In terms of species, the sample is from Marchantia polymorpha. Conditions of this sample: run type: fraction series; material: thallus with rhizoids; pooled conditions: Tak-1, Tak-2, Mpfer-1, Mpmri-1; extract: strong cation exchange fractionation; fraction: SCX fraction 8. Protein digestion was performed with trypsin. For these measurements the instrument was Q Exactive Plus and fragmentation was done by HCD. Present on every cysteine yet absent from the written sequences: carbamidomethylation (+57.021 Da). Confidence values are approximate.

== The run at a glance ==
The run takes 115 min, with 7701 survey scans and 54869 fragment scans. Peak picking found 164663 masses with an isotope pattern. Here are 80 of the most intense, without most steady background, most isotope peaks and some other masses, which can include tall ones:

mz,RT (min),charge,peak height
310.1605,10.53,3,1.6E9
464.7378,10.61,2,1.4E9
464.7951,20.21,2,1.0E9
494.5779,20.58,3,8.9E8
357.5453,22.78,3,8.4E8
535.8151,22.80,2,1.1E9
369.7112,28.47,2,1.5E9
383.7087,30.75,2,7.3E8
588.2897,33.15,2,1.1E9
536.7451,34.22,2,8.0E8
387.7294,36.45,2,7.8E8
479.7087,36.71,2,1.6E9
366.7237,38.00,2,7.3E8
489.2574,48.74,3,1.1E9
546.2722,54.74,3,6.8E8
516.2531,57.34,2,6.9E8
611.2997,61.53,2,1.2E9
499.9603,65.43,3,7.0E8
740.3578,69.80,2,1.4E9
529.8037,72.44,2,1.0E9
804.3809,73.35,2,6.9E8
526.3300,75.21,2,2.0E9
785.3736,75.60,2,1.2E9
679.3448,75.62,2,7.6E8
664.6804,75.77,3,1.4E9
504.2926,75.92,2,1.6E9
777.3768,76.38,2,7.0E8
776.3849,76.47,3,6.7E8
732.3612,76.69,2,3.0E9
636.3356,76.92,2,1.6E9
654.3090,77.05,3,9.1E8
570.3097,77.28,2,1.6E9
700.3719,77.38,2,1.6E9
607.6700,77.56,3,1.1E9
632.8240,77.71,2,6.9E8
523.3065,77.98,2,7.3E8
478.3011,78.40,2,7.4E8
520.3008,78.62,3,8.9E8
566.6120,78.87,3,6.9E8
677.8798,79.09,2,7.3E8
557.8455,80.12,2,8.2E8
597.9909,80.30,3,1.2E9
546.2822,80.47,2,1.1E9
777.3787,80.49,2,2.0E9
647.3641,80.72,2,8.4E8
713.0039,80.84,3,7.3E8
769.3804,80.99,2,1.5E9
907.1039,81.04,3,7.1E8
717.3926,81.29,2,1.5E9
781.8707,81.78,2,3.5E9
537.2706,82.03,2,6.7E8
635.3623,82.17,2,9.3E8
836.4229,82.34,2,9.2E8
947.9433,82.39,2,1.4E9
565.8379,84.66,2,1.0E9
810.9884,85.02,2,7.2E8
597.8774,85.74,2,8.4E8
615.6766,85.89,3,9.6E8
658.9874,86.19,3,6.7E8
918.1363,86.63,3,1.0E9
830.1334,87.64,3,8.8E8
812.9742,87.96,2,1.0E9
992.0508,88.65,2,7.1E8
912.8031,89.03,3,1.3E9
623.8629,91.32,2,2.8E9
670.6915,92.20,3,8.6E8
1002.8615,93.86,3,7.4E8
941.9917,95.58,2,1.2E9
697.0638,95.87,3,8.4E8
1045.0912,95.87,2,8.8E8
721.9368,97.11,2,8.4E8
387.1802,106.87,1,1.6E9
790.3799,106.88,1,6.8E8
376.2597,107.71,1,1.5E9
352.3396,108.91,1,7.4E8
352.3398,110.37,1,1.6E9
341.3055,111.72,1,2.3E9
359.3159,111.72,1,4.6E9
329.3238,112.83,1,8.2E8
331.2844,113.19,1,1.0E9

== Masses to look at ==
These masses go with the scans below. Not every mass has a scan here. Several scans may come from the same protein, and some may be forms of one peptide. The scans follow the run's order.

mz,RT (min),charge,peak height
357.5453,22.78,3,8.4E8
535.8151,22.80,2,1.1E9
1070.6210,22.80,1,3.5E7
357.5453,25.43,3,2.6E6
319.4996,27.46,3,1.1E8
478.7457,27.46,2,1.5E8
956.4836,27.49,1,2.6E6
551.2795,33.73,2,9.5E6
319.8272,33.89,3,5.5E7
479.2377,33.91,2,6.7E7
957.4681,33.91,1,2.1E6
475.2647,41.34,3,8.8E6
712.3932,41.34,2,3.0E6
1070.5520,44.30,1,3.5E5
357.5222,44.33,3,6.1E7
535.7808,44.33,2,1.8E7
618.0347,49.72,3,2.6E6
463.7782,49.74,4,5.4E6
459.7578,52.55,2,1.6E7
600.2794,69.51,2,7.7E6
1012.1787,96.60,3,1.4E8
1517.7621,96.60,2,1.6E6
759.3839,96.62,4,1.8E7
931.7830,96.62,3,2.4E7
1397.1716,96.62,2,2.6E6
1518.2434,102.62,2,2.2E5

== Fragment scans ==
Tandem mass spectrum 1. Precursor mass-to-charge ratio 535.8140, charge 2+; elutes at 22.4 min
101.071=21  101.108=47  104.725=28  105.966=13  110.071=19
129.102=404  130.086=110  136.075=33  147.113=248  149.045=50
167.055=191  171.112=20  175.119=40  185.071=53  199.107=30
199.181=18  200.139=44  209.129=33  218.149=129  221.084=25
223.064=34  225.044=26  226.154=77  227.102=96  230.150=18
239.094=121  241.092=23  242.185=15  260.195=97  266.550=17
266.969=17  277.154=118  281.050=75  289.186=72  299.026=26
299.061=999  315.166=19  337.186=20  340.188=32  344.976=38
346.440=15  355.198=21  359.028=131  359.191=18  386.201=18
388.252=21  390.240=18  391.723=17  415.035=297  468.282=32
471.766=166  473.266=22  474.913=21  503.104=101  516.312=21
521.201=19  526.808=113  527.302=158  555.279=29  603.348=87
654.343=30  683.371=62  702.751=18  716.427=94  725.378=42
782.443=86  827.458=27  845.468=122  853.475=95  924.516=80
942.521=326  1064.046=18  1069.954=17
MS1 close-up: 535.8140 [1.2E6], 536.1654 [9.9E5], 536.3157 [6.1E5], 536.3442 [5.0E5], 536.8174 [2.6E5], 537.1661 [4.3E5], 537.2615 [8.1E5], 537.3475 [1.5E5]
Peak annotations: 101.108 is a1, 129.102 is y1-H2O, 130.086 is y1-NH3, 147.113 is y1, 200.139 is y2-H2O, 209.129 is b2-NH3, 218.149 is y2, 226.154 is b2, 230.150 is y5²⁺, 289.186 is y3, 315.166 is int(SGAV), 337.186 is b3-H2O, 340.188 is int(PEL), 355.198 is b3, 388.252 is y4, 391.723 is b8²⁺, 468.282 is b4, 471.766 is y10²⁺, 516.312 is y6, 526.808 is precursor-H2O²⁺, 527.302 is precursor-NH3²⁺, 555.279 is int(PELSGA), 603.348 is y7, 683.371 is b7, 716.427 is y8, 782.443 is b8, 827.458 is y9-H2O, 845.468 is y9, 853.475 is b9, 924.516 is b10, 942.521 is y10
Proposed sequence: KPELSGAVAAK, firm, 99%

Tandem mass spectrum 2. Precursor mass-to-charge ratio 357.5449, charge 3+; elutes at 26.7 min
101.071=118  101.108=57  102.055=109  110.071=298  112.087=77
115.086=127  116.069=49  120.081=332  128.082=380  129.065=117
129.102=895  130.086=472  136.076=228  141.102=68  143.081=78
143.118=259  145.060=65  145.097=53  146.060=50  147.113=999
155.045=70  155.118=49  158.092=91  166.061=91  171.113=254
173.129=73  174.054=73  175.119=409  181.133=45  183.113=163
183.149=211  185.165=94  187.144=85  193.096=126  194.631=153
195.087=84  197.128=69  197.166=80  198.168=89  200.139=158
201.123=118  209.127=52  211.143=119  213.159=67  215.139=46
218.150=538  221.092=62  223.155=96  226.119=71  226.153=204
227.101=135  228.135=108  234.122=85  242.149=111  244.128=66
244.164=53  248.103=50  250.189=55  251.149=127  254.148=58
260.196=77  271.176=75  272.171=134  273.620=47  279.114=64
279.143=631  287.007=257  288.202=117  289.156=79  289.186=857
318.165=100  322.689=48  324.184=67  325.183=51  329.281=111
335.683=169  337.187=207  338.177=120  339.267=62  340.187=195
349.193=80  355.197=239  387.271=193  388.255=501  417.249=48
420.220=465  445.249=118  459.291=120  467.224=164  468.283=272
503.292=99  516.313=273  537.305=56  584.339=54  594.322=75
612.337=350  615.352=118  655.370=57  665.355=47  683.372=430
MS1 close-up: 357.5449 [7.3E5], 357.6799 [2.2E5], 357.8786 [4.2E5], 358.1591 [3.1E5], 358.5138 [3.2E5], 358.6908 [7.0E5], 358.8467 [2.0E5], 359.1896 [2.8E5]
Same neutral mass as scan 1, in a different charge state, but 4 min later. The peaks in common include scan 1's b3, b4, b7, y1, y2, y3, y4 and y6.
Peak annotations: 101.108 is a1, 102.055 is immonium E, 129.102 is y1-H2O, 130.086 is y1-NH3, 145.097 is y3²⁺, 147.113 is y1, 194.631 is y4²⁺, 200.139 is y2-H2O, 201.123 is y2-NH3, 209.127 is b2-NH3, 218.150 is y2, 226.153 is b2, 228.135 is int(GAV), 242.149 is int(AVA), 271.176 is y3-H2O, 289.186 is y3, 337.187 is b3-H2O, 340.187 is int(PEL), 355.197 is b3, 388.255 is y4, 459.291 is y5, 468.283 is b4, 516.313 is y6, 537.305 is b5-H2O, 584.339 is a6, 594.322 is b6-H2O, 612.337 is b6, 665.355 is b7-H2O, 683.372 is b7
Proposed sequence: KPELSGAVAAK, firm, 99%

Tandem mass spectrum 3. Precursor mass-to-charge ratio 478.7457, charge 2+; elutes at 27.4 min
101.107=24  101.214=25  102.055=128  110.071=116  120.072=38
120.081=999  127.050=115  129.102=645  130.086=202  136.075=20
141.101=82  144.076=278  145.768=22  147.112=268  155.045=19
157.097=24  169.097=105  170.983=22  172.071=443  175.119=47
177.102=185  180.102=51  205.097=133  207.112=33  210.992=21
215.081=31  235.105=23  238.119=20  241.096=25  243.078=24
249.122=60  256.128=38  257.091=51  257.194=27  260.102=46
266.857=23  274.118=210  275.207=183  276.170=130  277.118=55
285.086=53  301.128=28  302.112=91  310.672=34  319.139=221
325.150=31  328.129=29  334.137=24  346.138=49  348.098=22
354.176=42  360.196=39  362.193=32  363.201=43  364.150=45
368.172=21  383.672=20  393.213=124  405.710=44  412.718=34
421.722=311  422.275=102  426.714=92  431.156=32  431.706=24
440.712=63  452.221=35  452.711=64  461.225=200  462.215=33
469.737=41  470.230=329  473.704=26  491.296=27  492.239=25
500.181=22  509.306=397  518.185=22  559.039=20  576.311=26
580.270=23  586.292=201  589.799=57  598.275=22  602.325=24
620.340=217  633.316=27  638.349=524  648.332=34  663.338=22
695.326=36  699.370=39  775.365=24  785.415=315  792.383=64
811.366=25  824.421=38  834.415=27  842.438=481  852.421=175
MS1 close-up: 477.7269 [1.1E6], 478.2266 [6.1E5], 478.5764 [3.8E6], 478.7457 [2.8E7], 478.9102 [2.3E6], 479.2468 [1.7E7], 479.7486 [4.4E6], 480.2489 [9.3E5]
Peak annotations: 101.107 is immonium K, 102.055 is immonium E, 120.081 is immonium F, 129.102 is y1-H2O, 130.086 is y1-NH3, 144.076 is a2, 147.112 is y1, 155.045 is b2-NH3, 172.071 is b2, 177.102 is int(GF-CO), 205.097 is int(GF), 207.112 is int(SF-CO), 235.105 is int(SF), 249.122 is int(FE-CO), 257.194 is y2-H2O, 275.207 is y2, 276.170 is int(FK), 277.118 is int(FE), 301.128 is b3-H2O, 302.112 is b3-NH3, 310.672 is y5-H2O²⁺, 319.139 is b3, 334.137 is int(GFE), 346.138 is int(FES-H2O), 363.201 is int(SFK), 364.150 is int(FES), 393.213 is y6²⁺, 412.718 is y7-H2O²⁺, 421.722 is y7²⁺, 422.275 is y3, 431.156 is b4-NH3, 469.737 is precursor-H2O²⁺, 470.230 is precursor-NH3²⁺, 491.296 is y4-H2O, 509.306 is y4, 518.185 is b5-NH3, 620.340 is y5-H2O, 638.349 is y5, 785.415 is y6, 824.421 is y7-H2O, 842.438 is y7
Proposed sequence: NGFESFKK, firm, 99%

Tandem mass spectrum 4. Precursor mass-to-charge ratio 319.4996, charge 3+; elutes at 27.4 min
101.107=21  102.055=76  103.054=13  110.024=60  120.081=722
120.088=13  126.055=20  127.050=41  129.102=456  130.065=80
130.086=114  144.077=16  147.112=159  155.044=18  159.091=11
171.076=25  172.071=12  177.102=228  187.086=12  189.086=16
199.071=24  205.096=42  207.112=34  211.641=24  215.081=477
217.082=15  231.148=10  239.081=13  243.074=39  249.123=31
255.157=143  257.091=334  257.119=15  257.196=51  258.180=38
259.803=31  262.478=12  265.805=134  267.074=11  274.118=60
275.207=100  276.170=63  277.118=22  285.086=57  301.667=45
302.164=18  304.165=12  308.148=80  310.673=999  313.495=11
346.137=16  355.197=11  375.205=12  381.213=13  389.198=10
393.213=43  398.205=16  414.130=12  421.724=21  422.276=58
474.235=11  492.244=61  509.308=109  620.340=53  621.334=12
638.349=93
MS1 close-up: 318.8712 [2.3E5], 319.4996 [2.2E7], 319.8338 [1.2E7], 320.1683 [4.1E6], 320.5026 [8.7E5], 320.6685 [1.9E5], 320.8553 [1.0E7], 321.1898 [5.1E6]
The same neutral mass as scan 3, in a different charge state and at about the same time. Shared peaks include that scan's b2, y1, y2, y3, y4, y5, y6²⁺ and y7²⁺.
Peak annotations: 101.107 is immonium K, 102.055 is immonium E, 120.081 is immonium F, 129.102 is y1-H2O, 130.086 is y1-NH3, 144.077 is a2, 147.112 is y1, 155.044 is b2-NH3, 172.071 is b2, 177.102 is int(GF-CO), 189.086 is int(ES-CO), 199.071 is int(ES-H2O), 205.096 is int(GF), 211.641 is y3²⁺, 217.082 is int(ES), 249.123 is int(FE-CO), 255.157 is y4²⁺, 257.196 is y2-H2O, 258.180 is y2-NH3, 262.478 is y6³⁺, 275.207 is y2, 276.170 is int(FK), 277.118 is int(FE), 310.673 is y5-H2O²⁺, 313.495 is precursor-H2O³⁺, 393.213 is y6²⁺, 421.724 is y7²⁺, 422.276 is y3, 492.244 is int(ESFK), 509.308 is y4, 620.340 is y5-H2O, 638.349 is y5
Proposed sequence: NGFESFKK, firm, 99%

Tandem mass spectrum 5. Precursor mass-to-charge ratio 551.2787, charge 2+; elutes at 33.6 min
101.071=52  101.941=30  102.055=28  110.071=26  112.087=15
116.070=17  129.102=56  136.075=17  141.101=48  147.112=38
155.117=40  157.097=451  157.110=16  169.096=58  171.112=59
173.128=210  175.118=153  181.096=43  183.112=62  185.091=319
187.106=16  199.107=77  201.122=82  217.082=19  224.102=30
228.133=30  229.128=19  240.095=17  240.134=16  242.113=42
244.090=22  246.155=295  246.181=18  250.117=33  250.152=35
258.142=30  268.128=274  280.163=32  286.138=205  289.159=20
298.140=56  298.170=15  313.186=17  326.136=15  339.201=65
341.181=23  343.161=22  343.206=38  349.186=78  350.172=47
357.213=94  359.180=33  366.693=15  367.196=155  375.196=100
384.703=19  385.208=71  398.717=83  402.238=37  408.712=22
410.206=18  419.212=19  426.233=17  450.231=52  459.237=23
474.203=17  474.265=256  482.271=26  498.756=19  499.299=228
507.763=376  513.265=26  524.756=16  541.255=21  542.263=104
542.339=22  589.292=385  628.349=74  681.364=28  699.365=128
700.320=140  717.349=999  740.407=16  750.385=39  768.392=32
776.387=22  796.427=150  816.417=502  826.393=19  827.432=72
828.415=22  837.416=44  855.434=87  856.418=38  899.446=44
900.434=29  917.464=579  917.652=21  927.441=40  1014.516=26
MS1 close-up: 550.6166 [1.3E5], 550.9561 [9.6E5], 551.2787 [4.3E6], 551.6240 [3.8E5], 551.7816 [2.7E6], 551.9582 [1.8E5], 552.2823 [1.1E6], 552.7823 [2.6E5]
Peak annotations: 101.071 is immonium Q, 102.055 is immonium E, 112.087 is immonium R-NH3, 157.097 is a2, 157.110 is y1-H2O, 171.112 is int(PT-CO), 173.128 is int(TV-CO), 175.118 is y1, 181.096 is int(PT-H2O), 183.112 is int(TV-H2O), 185.091 is b2, 199.107 is int(PT), 201.122 is int(TV), 228.133 is int(VQ), 229.128 is y2-NH3, 244.090 is int(QD), 246.155 is y2, 258.142 is a3, 268.128 is b3-H2O, 286.138 is b3, 343.161 is int(VQD), 350.172 is y6-H2O²⁺, 357.213 is a4, 359.180 is y6²⁺, 367.196 is b4-H2O, 375.196 is y3, 385.208 is b4, 408.712 is y7²⁺, 426.233 is int(PTVQ), 450.231 is y8-H2O²⁺, 459.237 is y8²⁺, 474.265 is y4, 498.756 is y9-H2O²⁺, 507.763 is y9²⁺, 513.265 is b5, 589.292 is y5, 700.320 is y6-NH3, 717.349 is y6, 816.417 is y7, 899.446 is a9, 900.434 is y8-NH3, 917.464 is y8, 927.441 is b9, 1014.516 is y9
Proposed sequence: SPTVQDVEAR, firm, 99%
Probably co-isolated: VSRPPGSSSPAEPLNR/3 at m/z 550.96, with 187.106 is b2, 289.159 is y2, 343.206 is b3, 499.299 is y4, 681.364 is b7, 768.392 is b8, 796.427 is y7, 855.434 is b9

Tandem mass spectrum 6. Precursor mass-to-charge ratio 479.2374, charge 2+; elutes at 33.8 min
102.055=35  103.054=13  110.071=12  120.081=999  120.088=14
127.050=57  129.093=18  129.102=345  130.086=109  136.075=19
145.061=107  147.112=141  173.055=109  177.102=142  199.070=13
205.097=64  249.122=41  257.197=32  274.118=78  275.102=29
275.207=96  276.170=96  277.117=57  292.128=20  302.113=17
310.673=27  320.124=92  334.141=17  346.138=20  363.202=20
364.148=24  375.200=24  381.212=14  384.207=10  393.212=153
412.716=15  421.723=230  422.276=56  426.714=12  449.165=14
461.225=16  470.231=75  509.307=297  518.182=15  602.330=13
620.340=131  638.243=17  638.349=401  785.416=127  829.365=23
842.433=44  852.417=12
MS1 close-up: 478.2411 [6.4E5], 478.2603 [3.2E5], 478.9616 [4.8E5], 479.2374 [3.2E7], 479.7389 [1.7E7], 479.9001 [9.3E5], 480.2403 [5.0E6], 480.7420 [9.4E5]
Compared with scan 4, this peptide measures about 0.98 Da heavier. Shared peaks include scan 4's y1, y2, y3, y4, y5, y6²⁺ and y7²⁺. Shifted by that mass: scan 4's b2 to 173.055.
Peak annotations: 102.055 is immonium E, 120.081 is immonium F, 129.102 is y1-H2O, 130.086 is y1-NH3, 145.061 is a2, 147.112 is y1, 173.055 is b2, 177.102 is int(GF-CO), 205.097 is int(GF), 249.122 is int(FE-CO), 257.197 is y2-H2O, 275.207 is y2, 276.170 is int(FK), 277.117 is int(FE), 292.128 is a3, 302.113 is b3-H2O, 310.673 is y5-H2O²⁺, 320.124 is b3, 334.141 is int(GFE), 346.138 is int(FES-H2O), 363.202 is int(SFK), 364.148 is int(FES), 384.207 is y6-H2O²⁺, 393.212 is y6²⁺, 412.716 is y7-H2O²⁺, 421.723 is y7²⁺, 422.276 is y3, 449.165 is b4, 470.231 is precursor-H2O²⁺, 509.307 is y4, 518.182 is b5-H2O, 620.340 is y5-H2O, 638.349 is y5, 785.416 is y6, 842.433 is y7
Proposed sequence: N(deam)GFESFKK, firm, 99%

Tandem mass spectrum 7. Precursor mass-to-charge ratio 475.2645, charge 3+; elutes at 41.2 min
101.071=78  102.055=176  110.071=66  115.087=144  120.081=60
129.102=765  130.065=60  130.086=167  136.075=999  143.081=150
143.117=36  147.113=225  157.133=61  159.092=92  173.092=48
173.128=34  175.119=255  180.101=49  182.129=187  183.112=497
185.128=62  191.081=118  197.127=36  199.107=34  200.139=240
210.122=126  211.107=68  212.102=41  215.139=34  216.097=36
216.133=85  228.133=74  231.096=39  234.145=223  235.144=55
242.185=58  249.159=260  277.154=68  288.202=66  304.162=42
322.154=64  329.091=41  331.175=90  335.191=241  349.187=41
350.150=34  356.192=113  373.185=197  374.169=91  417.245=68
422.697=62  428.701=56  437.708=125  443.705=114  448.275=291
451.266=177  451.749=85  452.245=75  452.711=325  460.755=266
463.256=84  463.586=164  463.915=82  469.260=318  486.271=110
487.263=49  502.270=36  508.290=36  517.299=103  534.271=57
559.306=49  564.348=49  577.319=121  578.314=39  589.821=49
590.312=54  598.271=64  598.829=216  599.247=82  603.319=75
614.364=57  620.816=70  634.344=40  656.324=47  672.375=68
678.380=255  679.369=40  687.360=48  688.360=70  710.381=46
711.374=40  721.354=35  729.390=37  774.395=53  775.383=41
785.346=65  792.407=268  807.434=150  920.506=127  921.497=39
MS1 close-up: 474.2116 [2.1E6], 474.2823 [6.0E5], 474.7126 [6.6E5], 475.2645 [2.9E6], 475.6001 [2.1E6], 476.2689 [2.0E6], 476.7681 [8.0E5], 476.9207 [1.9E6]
Peak annotations: 101.071 is a1, 102.055 is immonium E, 129.102 is y1-H2O, 130.086 is y1-NH3, 136.075 is immonium Y, 147.113 is y1, 159.092 is y3-H2O²⁺, 197.127 is int(LT-H2O), 200.139 is a2, 210.122 is b2-H2O, 211.107 is b2-NH3, 215.139 is int(LT), 216.097 is int(NT), 216.133 is y2-H2O, 228.133 is b2, 231.096 is int(TE), 234.145 is y2, 242.185 is int(LK), 249.159 is int(YL-CO), 277.154 is int(YL), 331.175 is y6-NH3²⁺, 335.191 is y3, 373.185 is b3-H2O, 374.169 is b3-NH3, 448.275 is y4, 451.749 is y8-H2O²⁺, 452.245 is y8-NH3²⁺, 460.755 is y8²⁺, 469.260 is precursor-H2O³⁺, 486.271 is b4-H2O, 508.290 is y9-H2O²⁺, 517.299 is y9²⁺, 559.306 is y5-H2O, 577.319 is y5, 589.821 is y10-H2O²⁺, 590.312 is y10-NH3²⁺, 598.829 is y10²⁺, 614.364 is b5-H2O, 729.390 is b6-NH3, 774.395 is y7-H2O, 775.383 is y7-NH3, 792.407 is y7, 920.506 is y8
Proposed sequence: QVYLKNTELTSK, firm, 99%

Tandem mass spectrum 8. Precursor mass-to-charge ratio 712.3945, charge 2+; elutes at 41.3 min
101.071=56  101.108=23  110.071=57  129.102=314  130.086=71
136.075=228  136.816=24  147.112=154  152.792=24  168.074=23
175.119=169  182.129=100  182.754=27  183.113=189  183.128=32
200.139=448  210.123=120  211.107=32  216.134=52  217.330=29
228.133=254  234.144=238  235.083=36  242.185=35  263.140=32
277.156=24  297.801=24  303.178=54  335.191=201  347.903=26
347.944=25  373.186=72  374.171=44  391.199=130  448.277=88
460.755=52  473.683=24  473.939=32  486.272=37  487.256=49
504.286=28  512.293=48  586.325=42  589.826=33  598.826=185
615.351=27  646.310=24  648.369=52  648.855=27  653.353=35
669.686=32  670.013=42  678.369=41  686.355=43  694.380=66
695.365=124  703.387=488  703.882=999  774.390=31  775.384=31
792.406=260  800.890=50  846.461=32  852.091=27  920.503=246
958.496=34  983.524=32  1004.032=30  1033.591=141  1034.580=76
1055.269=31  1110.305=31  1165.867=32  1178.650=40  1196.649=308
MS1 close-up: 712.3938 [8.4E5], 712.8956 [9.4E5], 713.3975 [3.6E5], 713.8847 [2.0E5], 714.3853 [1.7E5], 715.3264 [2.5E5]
The same neutral mass as scan 7, at another charge and at about the same time. Recurring here: scan 7's y1, y2, y3, y4, y7, y8, y8²⁺ and y10²⁺.
Peak annotations: 101.071 is a1, 101.108 is immonium K, 129.102 is y1-H2O, 130.086 is y1-NH3, 136.075 is immonium Y, 147.112 is y1, 200.139 is a2, 210.123 is b2-H2O, 211.107 is b2-NH3, 216.134 is y2-H2O, 228.133 is b2, 234.144 is y2, 242.185 is int(LK), 263.140 is int(VY), 277.156 is int(YL), 335.191 is y3, 373.186 is b3-H2O, 374.171 is b3-NH3, 391.199 is b3, 448.277 is y4, 460.755 is y8²⁺, 486.272 is b4-H2O, 487.256 is b4-NH3, 504.286 is b4, 589.826 is y10-H2O²⁺, 598.826 is y10²⁺, 615.351 is b5-NH3, 648.369 is y11²⁺, 678.369 is y6, 703.387 is precursor-H2O²⁺, 703.882 is precursor-NH3²⁺, 774.390 is y7-H2O, 775.384 is y7-NH3, 792.406 is y7, 920.503 is y8, 958.496 is b8-H2O, 1033.591 is y9, 1178.650 is y10-H2O, 1196.649 is y10
Proposed sequence: QVYLKNTELTSK, firm, 99%

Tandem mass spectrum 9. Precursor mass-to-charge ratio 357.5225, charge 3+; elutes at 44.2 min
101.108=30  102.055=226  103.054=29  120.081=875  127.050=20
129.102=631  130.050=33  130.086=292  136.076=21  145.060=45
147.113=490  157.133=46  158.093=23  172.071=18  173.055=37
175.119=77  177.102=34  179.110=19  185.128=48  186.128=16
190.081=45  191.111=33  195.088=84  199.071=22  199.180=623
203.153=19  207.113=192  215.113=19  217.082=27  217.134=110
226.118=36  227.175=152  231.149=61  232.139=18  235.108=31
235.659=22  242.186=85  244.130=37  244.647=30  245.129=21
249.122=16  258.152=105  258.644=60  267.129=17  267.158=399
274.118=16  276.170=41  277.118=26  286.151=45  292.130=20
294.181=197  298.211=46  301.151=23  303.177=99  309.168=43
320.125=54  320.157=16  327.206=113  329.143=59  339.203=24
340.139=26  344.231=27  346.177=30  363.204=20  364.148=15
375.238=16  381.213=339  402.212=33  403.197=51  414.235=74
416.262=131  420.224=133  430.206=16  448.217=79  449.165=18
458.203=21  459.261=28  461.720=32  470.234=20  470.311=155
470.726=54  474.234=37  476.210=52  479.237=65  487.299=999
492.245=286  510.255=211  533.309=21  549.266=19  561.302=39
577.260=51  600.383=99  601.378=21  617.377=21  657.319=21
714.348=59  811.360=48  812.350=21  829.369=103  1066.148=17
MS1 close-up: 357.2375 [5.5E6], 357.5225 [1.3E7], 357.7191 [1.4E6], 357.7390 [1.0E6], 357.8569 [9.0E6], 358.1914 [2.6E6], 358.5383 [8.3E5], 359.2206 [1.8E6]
Peak annotations: 101.108 is immonium K, 102.055 is immonium E, 120.081 is immonium F, 129.102 is y1-H2O, 130.086 is y1-NH3, 147.113 is y1, 179.110 is b3²⁺, 191.111 is y3²⁺, 242.186 is b2, 276.170 is y2-H2O, 294.181 is y2, 301.151 is int(KN(deam)G), 320.125 is int(N(deam)GF), 320.157 is y5-H2O²⁺, 339.203 is b3-H2O, 363.204 is y3-H2O, 364.148 is int(FES), 381.213 is y3, 414.235 is b4, 448.217 is int(KN(deam)GF), 449.165 is int(N(deam)GFE), 470.234 is y8-H2O²⁺, 470.726 is y8-NH3²⁺, 479.237 is y8²⁺, 492.245 is y4-H2O, 510.255 is y4, 533.309 is a5, 561.302 is b5, 657.319 is y5, 714.348 is y6, 811.360 is y7-H2O, 812.350 is y7-NH3, 829.369 is y7
Proposed sequence: LKN(deam)GFESFK, firm, 99%

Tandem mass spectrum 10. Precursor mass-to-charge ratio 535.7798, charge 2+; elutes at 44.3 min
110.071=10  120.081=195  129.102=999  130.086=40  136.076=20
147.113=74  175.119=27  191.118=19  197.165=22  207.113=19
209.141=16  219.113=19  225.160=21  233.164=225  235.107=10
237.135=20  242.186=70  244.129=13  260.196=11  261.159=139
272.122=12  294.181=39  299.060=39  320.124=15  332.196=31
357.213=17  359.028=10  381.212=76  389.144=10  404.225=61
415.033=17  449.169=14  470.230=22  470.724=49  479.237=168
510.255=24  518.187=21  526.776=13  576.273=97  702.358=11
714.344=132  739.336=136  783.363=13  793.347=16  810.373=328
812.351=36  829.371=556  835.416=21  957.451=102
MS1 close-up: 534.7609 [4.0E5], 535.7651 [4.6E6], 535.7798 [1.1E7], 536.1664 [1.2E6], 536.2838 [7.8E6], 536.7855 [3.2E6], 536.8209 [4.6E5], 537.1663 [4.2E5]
The same neutral mass as scan 9, in a different charge state and at about the same time. Recurring here: that scan's b2, y1, y2, y3, y4, y6, y7 and y8²⁺.
Peak annotations: 120.081 is immonium F, 129.102 is y1-H2O, 130.086 is y1-NH3, 147.113 is y1, 207.113 is int(SF-CO), 225.160 is b2-NH3, 235.107 is int(SF), 242.186 is b2, 244.129 is int(KN(deam)), 294.181 is y2, 320.124 is int(N(deam)GF), 357.213 is b3, 381.212 is y3, 449.169 is int(N(deam)GFE), 470.230 is y8-H2O²⁺, 470.724 is y8-NH3²⁺, 479.237 is y8²⁺, 510.255 is y4, 526.776 is precursor-H2O²⁺, 714.344 is y6, 812.351 is y7-NH3, 829.371 is y7
Proposed sequence: LKN(deam)GFESFK, firm, 99%

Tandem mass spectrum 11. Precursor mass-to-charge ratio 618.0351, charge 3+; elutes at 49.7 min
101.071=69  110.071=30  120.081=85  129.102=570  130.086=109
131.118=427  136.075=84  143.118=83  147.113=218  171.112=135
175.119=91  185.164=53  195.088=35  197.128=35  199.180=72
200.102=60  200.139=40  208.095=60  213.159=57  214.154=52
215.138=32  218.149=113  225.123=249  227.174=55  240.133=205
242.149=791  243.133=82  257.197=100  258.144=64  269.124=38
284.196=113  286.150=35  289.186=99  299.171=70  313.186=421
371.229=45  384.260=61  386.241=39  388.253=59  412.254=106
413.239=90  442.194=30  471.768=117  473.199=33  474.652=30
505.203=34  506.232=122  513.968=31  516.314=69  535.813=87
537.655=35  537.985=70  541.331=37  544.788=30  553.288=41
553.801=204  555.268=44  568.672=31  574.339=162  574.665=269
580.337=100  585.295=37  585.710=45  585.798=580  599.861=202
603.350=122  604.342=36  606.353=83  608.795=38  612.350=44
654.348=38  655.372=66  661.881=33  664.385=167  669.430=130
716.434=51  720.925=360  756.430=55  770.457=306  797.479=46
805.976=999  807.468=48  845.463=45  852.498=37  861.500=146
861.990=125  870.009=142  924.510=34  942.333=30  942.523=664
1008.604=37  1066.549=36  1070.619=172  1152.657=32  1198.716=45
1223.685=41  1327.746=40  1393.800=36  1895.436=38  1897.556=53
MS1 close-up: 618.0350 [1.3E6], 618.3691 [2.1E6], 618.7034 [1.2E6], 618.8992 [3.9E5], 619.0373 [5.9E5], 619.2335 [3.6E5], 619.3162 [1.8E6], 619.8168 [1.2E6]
Relative to scan 1, this peptide measures about 781.47 Da heavier. Shared peaks include that scan's y3, y4, y6, y7, y8, y9, y10 and y10²⁺.
Peak annotations: 101.071 is immonium Q, 129.102 is y1-H2O, 130.086 is y1-NH3, 143.118 is int(AV-CO), 147.113 is y1, 171.112 is int(AV), 185.164 is int(VI-CO), 200.102 is int(QA), 200.139 is y2-H2O, 213.159 is int(VI), 214.154 is a2, 215.138 is int(IE-CO), 218.149 is y2, 225.123 is b2-NH3, 240.133 is int(EK-H2O), 242.149 is b2, 243.133 is int(IE), 257.197 is int(KK), 258.144 is int(EK), 284.196 is int(AVI), 289.186 is y3, 299.171 is int(QAV), 313.186 is b3, 371.229 is y4-NH3, 384.260 is a4, 386.241 is int(EKK), 388.253 is y4, 412.254 is b4, 413.239 is int(AVIE), 471.768 is y10²⁺, 516.314 is y6, 535.813 is y11²⁺, 537.655 is y16³⁺, 580.337 is y17³⁺, 599.861 is y12²⁺, 603.350 is y7, 612.350 is precursor-NH3³⁺, 655.372 is y13-H2O²⁺, 664.385 is y13²⁺, 716.434 is y8, 720.925 is y14²⁺, 770.457 is y15²⁺, 805.976 is y16²⁺, 845.463 is y9, 861.500 is y17-NH3²⁺, 870.009 is y17²⁺, 924.510 is y10-H2O, 942.523 is y10, 1070.619 is y11, 1198.716 is y12, 1327.746 is y13, 1393.800 is b13
Proposed sequence: IQAVIEKKPELSGAVAAK, firm, 99%

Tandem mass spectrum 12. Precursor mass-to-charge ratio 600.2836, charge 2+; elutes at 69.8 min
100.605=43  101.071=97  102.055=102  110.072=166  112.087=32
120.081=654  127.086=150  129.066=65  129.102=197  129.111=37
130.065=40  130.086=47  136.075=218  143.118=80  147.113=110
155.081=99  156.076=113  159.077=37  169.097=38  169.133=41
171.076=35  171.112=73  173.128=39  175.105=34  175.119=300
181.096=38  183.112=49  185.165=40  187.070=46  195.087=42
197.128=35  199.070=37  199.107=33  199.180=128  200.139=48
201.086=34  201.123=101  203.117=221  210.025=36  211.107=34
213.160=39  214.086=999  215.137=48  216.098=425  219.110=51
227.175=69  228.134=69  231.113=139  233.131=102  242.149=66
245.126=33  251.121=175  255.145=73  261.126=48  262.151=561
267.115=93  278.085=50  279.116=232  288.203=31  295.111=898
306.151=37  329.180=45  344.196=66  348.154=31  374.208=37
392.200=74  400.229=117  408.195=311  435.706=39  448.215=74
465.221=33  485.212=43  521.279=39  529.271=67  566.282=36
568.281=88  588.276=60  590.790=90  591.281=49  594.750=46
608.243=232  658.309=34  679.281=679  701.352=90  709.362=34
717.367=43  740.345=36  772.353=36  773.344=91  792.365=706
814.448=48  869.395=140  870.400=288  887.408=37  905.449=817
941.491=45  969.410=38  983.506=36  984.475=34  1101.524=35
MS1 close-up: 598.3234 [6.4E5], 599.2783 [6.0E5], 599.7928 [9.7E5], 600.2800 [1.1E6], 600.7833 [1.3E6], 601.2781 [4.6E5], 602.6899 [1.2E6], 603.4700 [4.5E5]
Peak annotations: 112.087 is immonium R-NH3, 120.081 is immonium F, 159.077 is int(AD-CO), 175.119 is y1, 187.070 is int(AD), 199.180 is int(II-CO), 227.175 is int(II), 231.113 is b2-CH4SO, 233.131 is int(M(ox)I-CO), 245.126 is y2-NH3, 261.126 is int(M(ox)I), 262.151 is y2, 267.115 is a2, 295.111 is b2, 344.196 is b3-CH4SO, 374.208 is int(M(ox)II), 408.195 is b3, 448.215 is y4, 521.279 is b4, 568.281 is precursor-CH4SO²⁺, 591.281 is precursor-H2O²⁺, 608.243 is y5, 679.281 is y6, 792.365 is y7, 905.449 is y8
Proposed sequence: FM(ox)IIACADSR, firm, 99%

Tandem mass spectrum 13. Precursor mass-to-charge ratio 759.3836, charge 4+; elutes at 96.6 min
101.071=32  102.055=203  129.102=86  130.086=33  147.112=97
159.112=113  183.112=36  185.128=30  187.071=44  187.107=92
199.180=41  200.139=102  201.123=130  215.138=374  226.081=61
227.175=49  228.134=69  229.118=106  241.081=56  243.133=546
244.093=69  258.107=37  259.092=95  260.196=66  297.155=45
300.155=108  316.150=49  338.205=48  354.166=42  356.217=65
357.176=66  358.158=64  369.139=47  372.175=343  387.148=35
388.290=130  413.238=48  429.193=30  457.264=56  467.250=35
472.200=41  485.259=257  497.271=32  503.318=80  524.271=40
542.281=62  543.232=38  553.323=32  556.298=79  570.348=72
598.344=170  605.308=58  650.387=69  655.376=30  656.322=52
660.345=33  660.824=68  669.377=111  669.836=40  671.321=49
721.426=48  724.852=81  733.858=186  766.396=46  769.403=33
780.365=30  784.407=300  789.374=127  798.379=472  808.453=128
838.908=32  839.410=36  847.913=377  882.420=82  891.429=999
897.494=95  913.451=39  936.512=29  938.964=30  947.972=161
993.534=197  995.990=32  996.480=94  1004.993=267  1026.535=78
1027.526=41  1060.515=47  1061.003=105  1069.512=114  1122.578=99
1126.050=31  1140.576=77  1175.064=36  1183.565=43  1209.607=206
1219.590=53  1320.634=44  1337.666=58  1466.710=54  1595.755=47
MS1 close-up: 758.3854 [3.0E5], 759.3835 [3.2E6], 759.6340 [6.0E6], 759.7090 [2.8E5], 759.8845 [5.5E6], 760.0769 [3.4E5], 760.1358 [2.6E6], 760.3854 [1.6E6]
Peak annotations: 101.071 is immonium Q, 102.055 is immonium E, 129.102 is y1-H2O, 130.086 is y1-NH3, 147.112 is y1, 159.112 is int(SV-CO), 183.112 is int(LS-H2O), 185.128 is int(LA), 187.071 is int(AD), 187.107 is int(SV), 199.180 is int(LL-CO), 200.139 is int(NL-CO), 201.123 is int(LS), 215.138 is a2, 226.081 is int(EN-H2O), 227.175 is int(LL), 228.134 is int(NL), 229.118 is int(DL), 241.081 is int(EE-H2O), 243.133 is b2, 244.093 is int(EN), 258.107 is int(EQ), 259.092 is int(EE), 260.196 is y2, 300.155 is int(LAD), 316.150 is int(SVE), 338.205 is int(ELL-H2O), 354.166 is b3-H2O, 356.217 is int(ELL), 357.176 is int(LEN), 358.158 is int(DLE), 369.139 is int(EEQ-H2O), 372.175 is b3, 387.148 is int(EEQ), 388.290 is y3, 413.238 is int(LLAD), 429.193 is int(ADLE), 457.264 is a4, 467.250 is b4-H2O, 472.200 is int(DLEN), 485.259 is b4, 497.271 is y9²⁺, 503.318 is y4, 570.348 is a5, 598.344 is b5, 605.308 is y11²⁺, 650.387 is y5, 660.824 is y12-NH3²⁺, 669.377 is b6, 721.426 is y6, 724.852 is y13-H2O²⁺, 733.858 is y13²⁺, 766.396 is b7-H2O, 784.407 is b7, 789.374 is y21³⁺, 798.379 is y14²⁺, 808.453 is y7, 838.908 is y15-H2O²⁺, 839.410 is y15-H2O²⁺ isotope, 847.913 is y15²⁺, 882.420 is y16-H2O²⁺, 891.429 is y16²⁺, 897.494 is b8, 936.512 is y8, 938.964 is y17-H2O²⁺, 947.972 is y17²⁺, 993.534 is y9, 995.990 is y18-H2O²⁺, 996.480 is y18-NH3²⁺, 1004.993 is y18²⁺, 1026.535 is b9, 1060.515 is y19-H2O²⁺, 1061.003 is y19-NH3²⁺, 1069.512 is y19²⁺, 1122.578 is y10, 1126.050 is y20²⁺, 1140.576 is b10, 1175.064 is y21-NH3²⁺, 1183.565 is y21²⁺, 1209.607 is y11, 1320.634 is y12-NH3, 1337.666 is y12, 1466.710 is y13, 1595.755 is y14
Proposed sequence: LEELLADLENLSVEEQSEGQSAFDKLK, firm, 99%

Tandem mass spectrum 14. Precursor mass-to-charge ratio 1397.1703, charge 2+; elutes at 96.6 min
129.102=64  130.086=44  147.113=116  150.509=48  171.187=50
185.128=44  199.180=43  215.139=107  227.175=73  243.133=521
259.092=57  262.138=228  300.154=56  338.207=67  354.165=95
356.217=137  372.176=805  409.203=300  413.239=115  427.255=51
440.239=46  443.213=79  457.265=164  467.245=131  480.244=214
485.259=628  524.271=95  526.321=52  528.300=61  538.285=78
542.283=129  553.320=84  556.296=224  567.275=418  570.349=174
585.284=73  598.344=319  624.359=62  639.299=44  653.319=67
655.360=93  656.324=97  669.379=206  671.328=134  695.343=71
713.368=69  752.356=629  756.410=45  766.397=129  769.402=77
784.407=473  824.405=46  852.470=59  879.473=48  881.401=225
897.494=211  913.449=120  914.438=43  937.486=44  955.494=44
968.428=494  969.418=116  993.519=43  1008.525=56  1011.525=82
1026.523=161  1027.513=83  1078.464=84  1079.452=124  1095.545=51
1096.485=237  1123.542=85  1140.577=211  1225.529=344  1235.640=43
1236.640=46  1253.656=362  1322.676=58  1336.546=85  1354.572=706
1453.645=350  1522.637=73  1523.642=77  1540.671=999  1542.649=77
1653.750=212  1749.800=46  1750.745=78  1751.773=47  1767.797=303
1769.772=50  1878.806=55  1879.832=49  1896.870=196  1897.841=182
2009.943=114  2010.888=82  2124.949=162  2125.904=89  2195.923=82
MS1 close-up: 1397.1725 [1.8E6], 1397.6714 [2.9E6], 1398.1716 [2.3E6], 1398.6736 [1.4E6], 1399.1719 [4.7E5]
Compared with scan 13, the neutral mass is about 241.18 Da lighter. The peaks in common include that scan's b4, b5, b6, b7, b8, b9, b10 and y1. Moved by the same mass: scan 13's y4 to 262.138 (y2 here), y5 to 409.203 (y3 here), y6 to 480.244 (y4 here), y7 to 567.275 (y5 here), y9 to 752.356 (y7 here).
Peak annotations: 129.102 is y1-H2O, 130.086 is y1-NH3, 147.113 is y1, 185.128 is int(LA), 199.180 is int(LL-CO), 215.139 is a2, 227.175 is int(LL), 243.133 is b2, 259.092 is int(EE), 262.138 is y2, 300.154 is int(LAD), 338.207 is int(ELL-H2O), 354.165 is b3-H2O, 356.217 is int(ELL), 372.176 is b3, 409.203 is y3, 413.239 is int(LLAD), 427.255 is int(ELLA), 457.265 is a4, 467.245 is b4-H2O, 480.244 is y4, 485.259 is b4, 567.275 is y5, 570.349 is a5, 598.344 is b5, 669.379 is b6, 752.356 is y7, 756.410 is a7, 766.397 is b7-H2O, 784.407 is b7, 879.473 is b8-H2O, 881.401 is y8, 897.494 is b8, 968.428 is y9, 1008.525 is b9-H2O, 1026.523 is b9, 1079.452 is y10-NH3, 1096.485 is y10, 1123.542 is b10-NH3, 1140.577 is b10, 1225.529 is y11, 1235.640 is b11-H2O, 1236.640 is b11-NH3, 1253.656 is b11, 1322.676 is b12-H2O, 1354.572 is y12, 1453.645 is y13, 1523.642 is y14-NH3, 1540.671 is y14, 1653.750 is y15, 1749.800 is y16-H2O, 1767.797 is y16, 1879.832 is y17-NH3, 2009.943 is y18, 2124.949 is y19
Proposed sequence: LEELLADLENLSVEEQSEGQSAFDK, firm, 99%

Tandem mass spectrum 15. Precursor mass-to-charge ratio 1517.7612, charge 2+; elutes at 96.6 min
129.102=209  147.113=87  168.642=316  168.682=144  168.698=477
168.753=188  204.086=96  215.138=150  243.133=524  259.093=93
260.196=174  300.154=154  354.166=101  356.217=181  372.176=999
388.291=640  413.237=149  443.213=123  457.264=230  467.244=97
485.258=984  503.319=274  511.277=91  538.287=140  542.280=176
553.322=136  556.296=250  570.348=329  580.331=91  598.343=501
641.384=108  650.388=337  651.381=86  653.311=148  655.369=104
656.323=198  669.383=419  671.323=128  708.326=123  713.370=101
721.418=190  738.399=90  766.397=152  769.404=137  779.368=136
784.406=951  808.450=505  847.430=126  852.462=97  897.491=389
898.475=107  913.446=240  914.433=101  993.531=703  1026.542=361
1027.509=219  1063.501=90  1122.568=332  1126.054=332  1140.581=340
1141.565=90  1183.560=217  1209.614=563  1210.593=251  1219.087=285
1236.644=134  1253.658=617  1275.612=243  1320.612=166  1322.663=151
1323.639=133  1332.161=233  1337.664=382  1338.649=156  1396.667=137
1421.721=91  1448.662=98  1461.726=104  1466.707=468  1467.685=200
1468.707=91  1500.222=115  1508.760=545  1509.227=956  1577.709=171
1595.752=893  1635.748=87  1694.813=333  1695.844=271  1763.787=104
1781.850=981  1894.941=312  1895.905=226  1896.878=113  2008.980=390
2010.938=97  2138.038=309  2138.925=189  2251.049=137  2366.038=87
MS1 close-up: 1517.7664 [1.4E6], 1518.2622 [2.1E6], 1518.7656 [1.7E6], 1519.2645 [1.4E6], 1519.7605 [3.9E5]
Same neutral mass as scan 13, at another charge and at about the same time. Recurring here: that scan's y9, y10, y11, y12, y13, y14, y20²⁺ and y21²⁺.
Peak annotations: 129.102 is y1-H2O, 147.113 is y1, 215.138 is a2, 243.133 is b2, 259.093 is int(EE), 260.196 is y2, 300.154 is int(LAD), 354.166 is b3-H2O, 356.217 is int(ELL), 372.176 is b3, 388.291 is y3, 413.237 is int(LLAD), 457.264 is a4, 467.244 is b4-H2O, 485.258 is b4, 503.319 is y4, 570.348 is a5, 580.331 is b5-H2O, 598.343 is b5, 641.384 is a6, 650.388 is y5, 669.383 is b6, 721.418 is y6, 766.397 is b7-H2O, 784.406 is b7, 808.450 is y7, 897.491 is b8, 993.531 is y9, 1026.542 is b9, 1122.568 is y10, 1126.054 is y20²⁺, 1140.581 is b10, 1183.560 is y21²⁺, 1209.614 is y11, 1219.087 is y22²⁺, 1236.644 is b11-NH3, 1253.658 is b11, 1275.612 is y23²⁺, 1322.663 is b12-H2O, 1323.639 is y24-NH3²⁺, 1332.161 is y24²⁺, 1337.664 is y12, 1466.707 is y13, 1508.760 is precursor-H2O²⁺, 1509.227 is precursor-NH3²⁺, 1595.752 is y14, 1694.813 is y15, 1781.850 is y16, 1894.941 is y17, 1895.905 is b17-NH3, 2008.980 is y18, 2138.038 is y19
Proposed sequence: LEELLADLENLSVEEQSEGQSAFDKLK, firm, 99%

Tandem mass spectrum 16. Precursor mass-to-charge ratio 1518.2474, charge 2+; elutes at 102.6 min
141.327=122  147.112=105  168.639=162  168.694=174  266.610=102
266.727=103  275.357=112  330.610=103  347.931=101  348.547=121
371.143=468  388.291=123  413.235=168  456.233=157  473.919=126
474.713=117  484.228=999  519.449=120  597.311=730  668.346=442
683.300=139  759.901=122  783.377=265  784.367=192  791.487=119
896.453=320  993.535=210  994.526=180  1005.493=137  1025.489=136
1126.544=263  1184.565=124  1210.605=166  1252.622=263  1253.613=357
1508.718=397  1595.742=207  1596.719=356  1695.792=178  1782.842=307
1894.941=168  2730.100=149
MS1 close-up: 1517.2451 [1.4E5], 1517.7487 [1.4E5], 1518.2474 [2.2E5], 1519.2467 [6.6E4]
Relative to scan 15, this peptide measures about 0.97 Da heavier. Shared peaks include that scan's y1 and y3. Shifted by that mass, divided by the ion's charge: that scan's y11 to 1210.605, y14 to 1596.719, y15 to 1695.792, y16 to 1782.842, y20²⁺ to 1126.544.
Peak annotations: 147.112 is y1, 388.291 is y3, 994.526 is y9, 1005.493 is y18²⁺, 1126.544 is y20²⁺, 1210.605 is y11, 1596.719 is y14, 1695.792 is y15, 1782.842 is y16, 1894.941 is b17-H2O
Proposed sequence: LEELLADLENLSVEEQSEGQ(deam)SAFDKLK, tentative, 60% / LEELLADLENLSVEEQ(deam)SEGQSAFDKLK, speculative, 10% / none of these, speculative, 30%

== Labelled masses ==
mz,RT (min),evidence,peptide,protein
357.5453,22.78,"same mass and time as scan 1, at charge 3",KPELSGAVAAK,carbonic anhydrase (A0A176WDK8)
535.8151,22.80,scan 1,KPELSGAVAAK,carbonic anhydrase (A0A176WDK8)
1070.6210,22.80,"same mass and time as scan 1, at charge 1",KPELSGAVAAK,carbonic anhydrase (A0A176WDK8)
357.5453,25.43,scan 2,KPELSGAVAAK,carbonic anhydrase (A0A176WDK8)
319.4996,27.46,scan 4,NGFESFKK,carbonic anhydrase (A0A176WDK8)
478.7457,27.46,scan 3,NGFESFKK,carbonic anhydrase (A0A176WDK8)
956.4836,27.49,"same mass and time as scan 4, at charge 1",NGFESFKK,carbonic anhydrase (A0A176WDK8)
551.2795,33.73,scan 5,SPTVQDVEAR,carbonic anhydrase (A0A176WDK8)
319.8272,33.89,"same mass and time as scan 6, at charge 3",N(deam)GFESFKK,carbonic anhydrase (A0A176WDK8)
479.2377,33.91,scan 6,N(deam)GFESFKK,carbonic anhydrase (A0A176WDK8)
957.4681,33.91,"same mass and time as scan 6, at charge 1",N(deam)GFESFKK,carbonic anhydrase (A0A176WDK8)
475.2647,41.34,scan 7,QVYLKNTELTSK,carbonic anhydrase (A0A176WDK8)
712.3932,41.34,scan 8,QVYLKNTELTSK,carbonic anhydrase (A0A176WDK8)
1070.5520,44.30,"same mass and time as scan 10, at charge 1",LKN(deam)GFESFK,carbonic anhydrase (A0A176WDK8)
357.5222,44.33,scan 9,LKN(deam)GFESFK,carbonic anhydrase (A0A176WDK8)
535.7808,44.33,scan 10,LKN(deam)GFESFK,carbonic anhydrase (A0A176WDK8)
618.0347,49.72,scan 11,IQAVIEKKPELSGAVAAK,carbonic anhydrase (A0A176WDK8)
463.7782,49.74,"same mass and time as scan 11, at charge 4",IQAVIEKKPELSGAVAAK,carbonic anhydrase (A0A176WDK8)
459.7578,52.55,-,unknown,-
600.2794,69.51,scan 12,FM(ox)IIACADSR,carbonic anhydrase (A0A176WDK8)
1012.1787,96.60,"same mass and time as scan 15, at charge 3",LEELLADLENLSVEEQSEGQSAFDKLK,carbonic anhydrase (A0A176WDK8)
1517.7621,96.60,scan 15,LEELLADLENLSVEEQSEGQSAFDKLK,carbonic anhydrase (A0A176WDK8)
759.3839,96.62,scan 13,LEELLADLENLSVEEQSEGQSAFDKLK,carbonic anhydrase (A0A176WDK8)
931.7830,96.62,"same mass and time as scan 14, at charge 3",LEELLADLENLSVEEQSEGQSAFDK,carbonic anhydrase (A0A176WDK8)
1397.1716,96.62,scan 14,LEELLADLENLSVEEQSEGQSAFDK,carbonic anhydrase (A0A176WDK8)
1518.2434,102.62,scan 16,LEELLADLENLSVEEQSEGQ(deam)SAFDKLK (uncertain),"carbonic anhydrase (A0A176WDK8), if the peptide is right"

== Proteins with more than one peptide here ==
- Scans 1, 2, 3, 4, 5, 6, 7, 8, 9, 10, 11, 12, 13, 14 and 15: 9 peptides of carbonic anhydrase (AXG93_2018s1610, A0A176WDK8). These scans cover residues 2-76 and 85-94 of its 467 residues. Scan 16 may belong here too.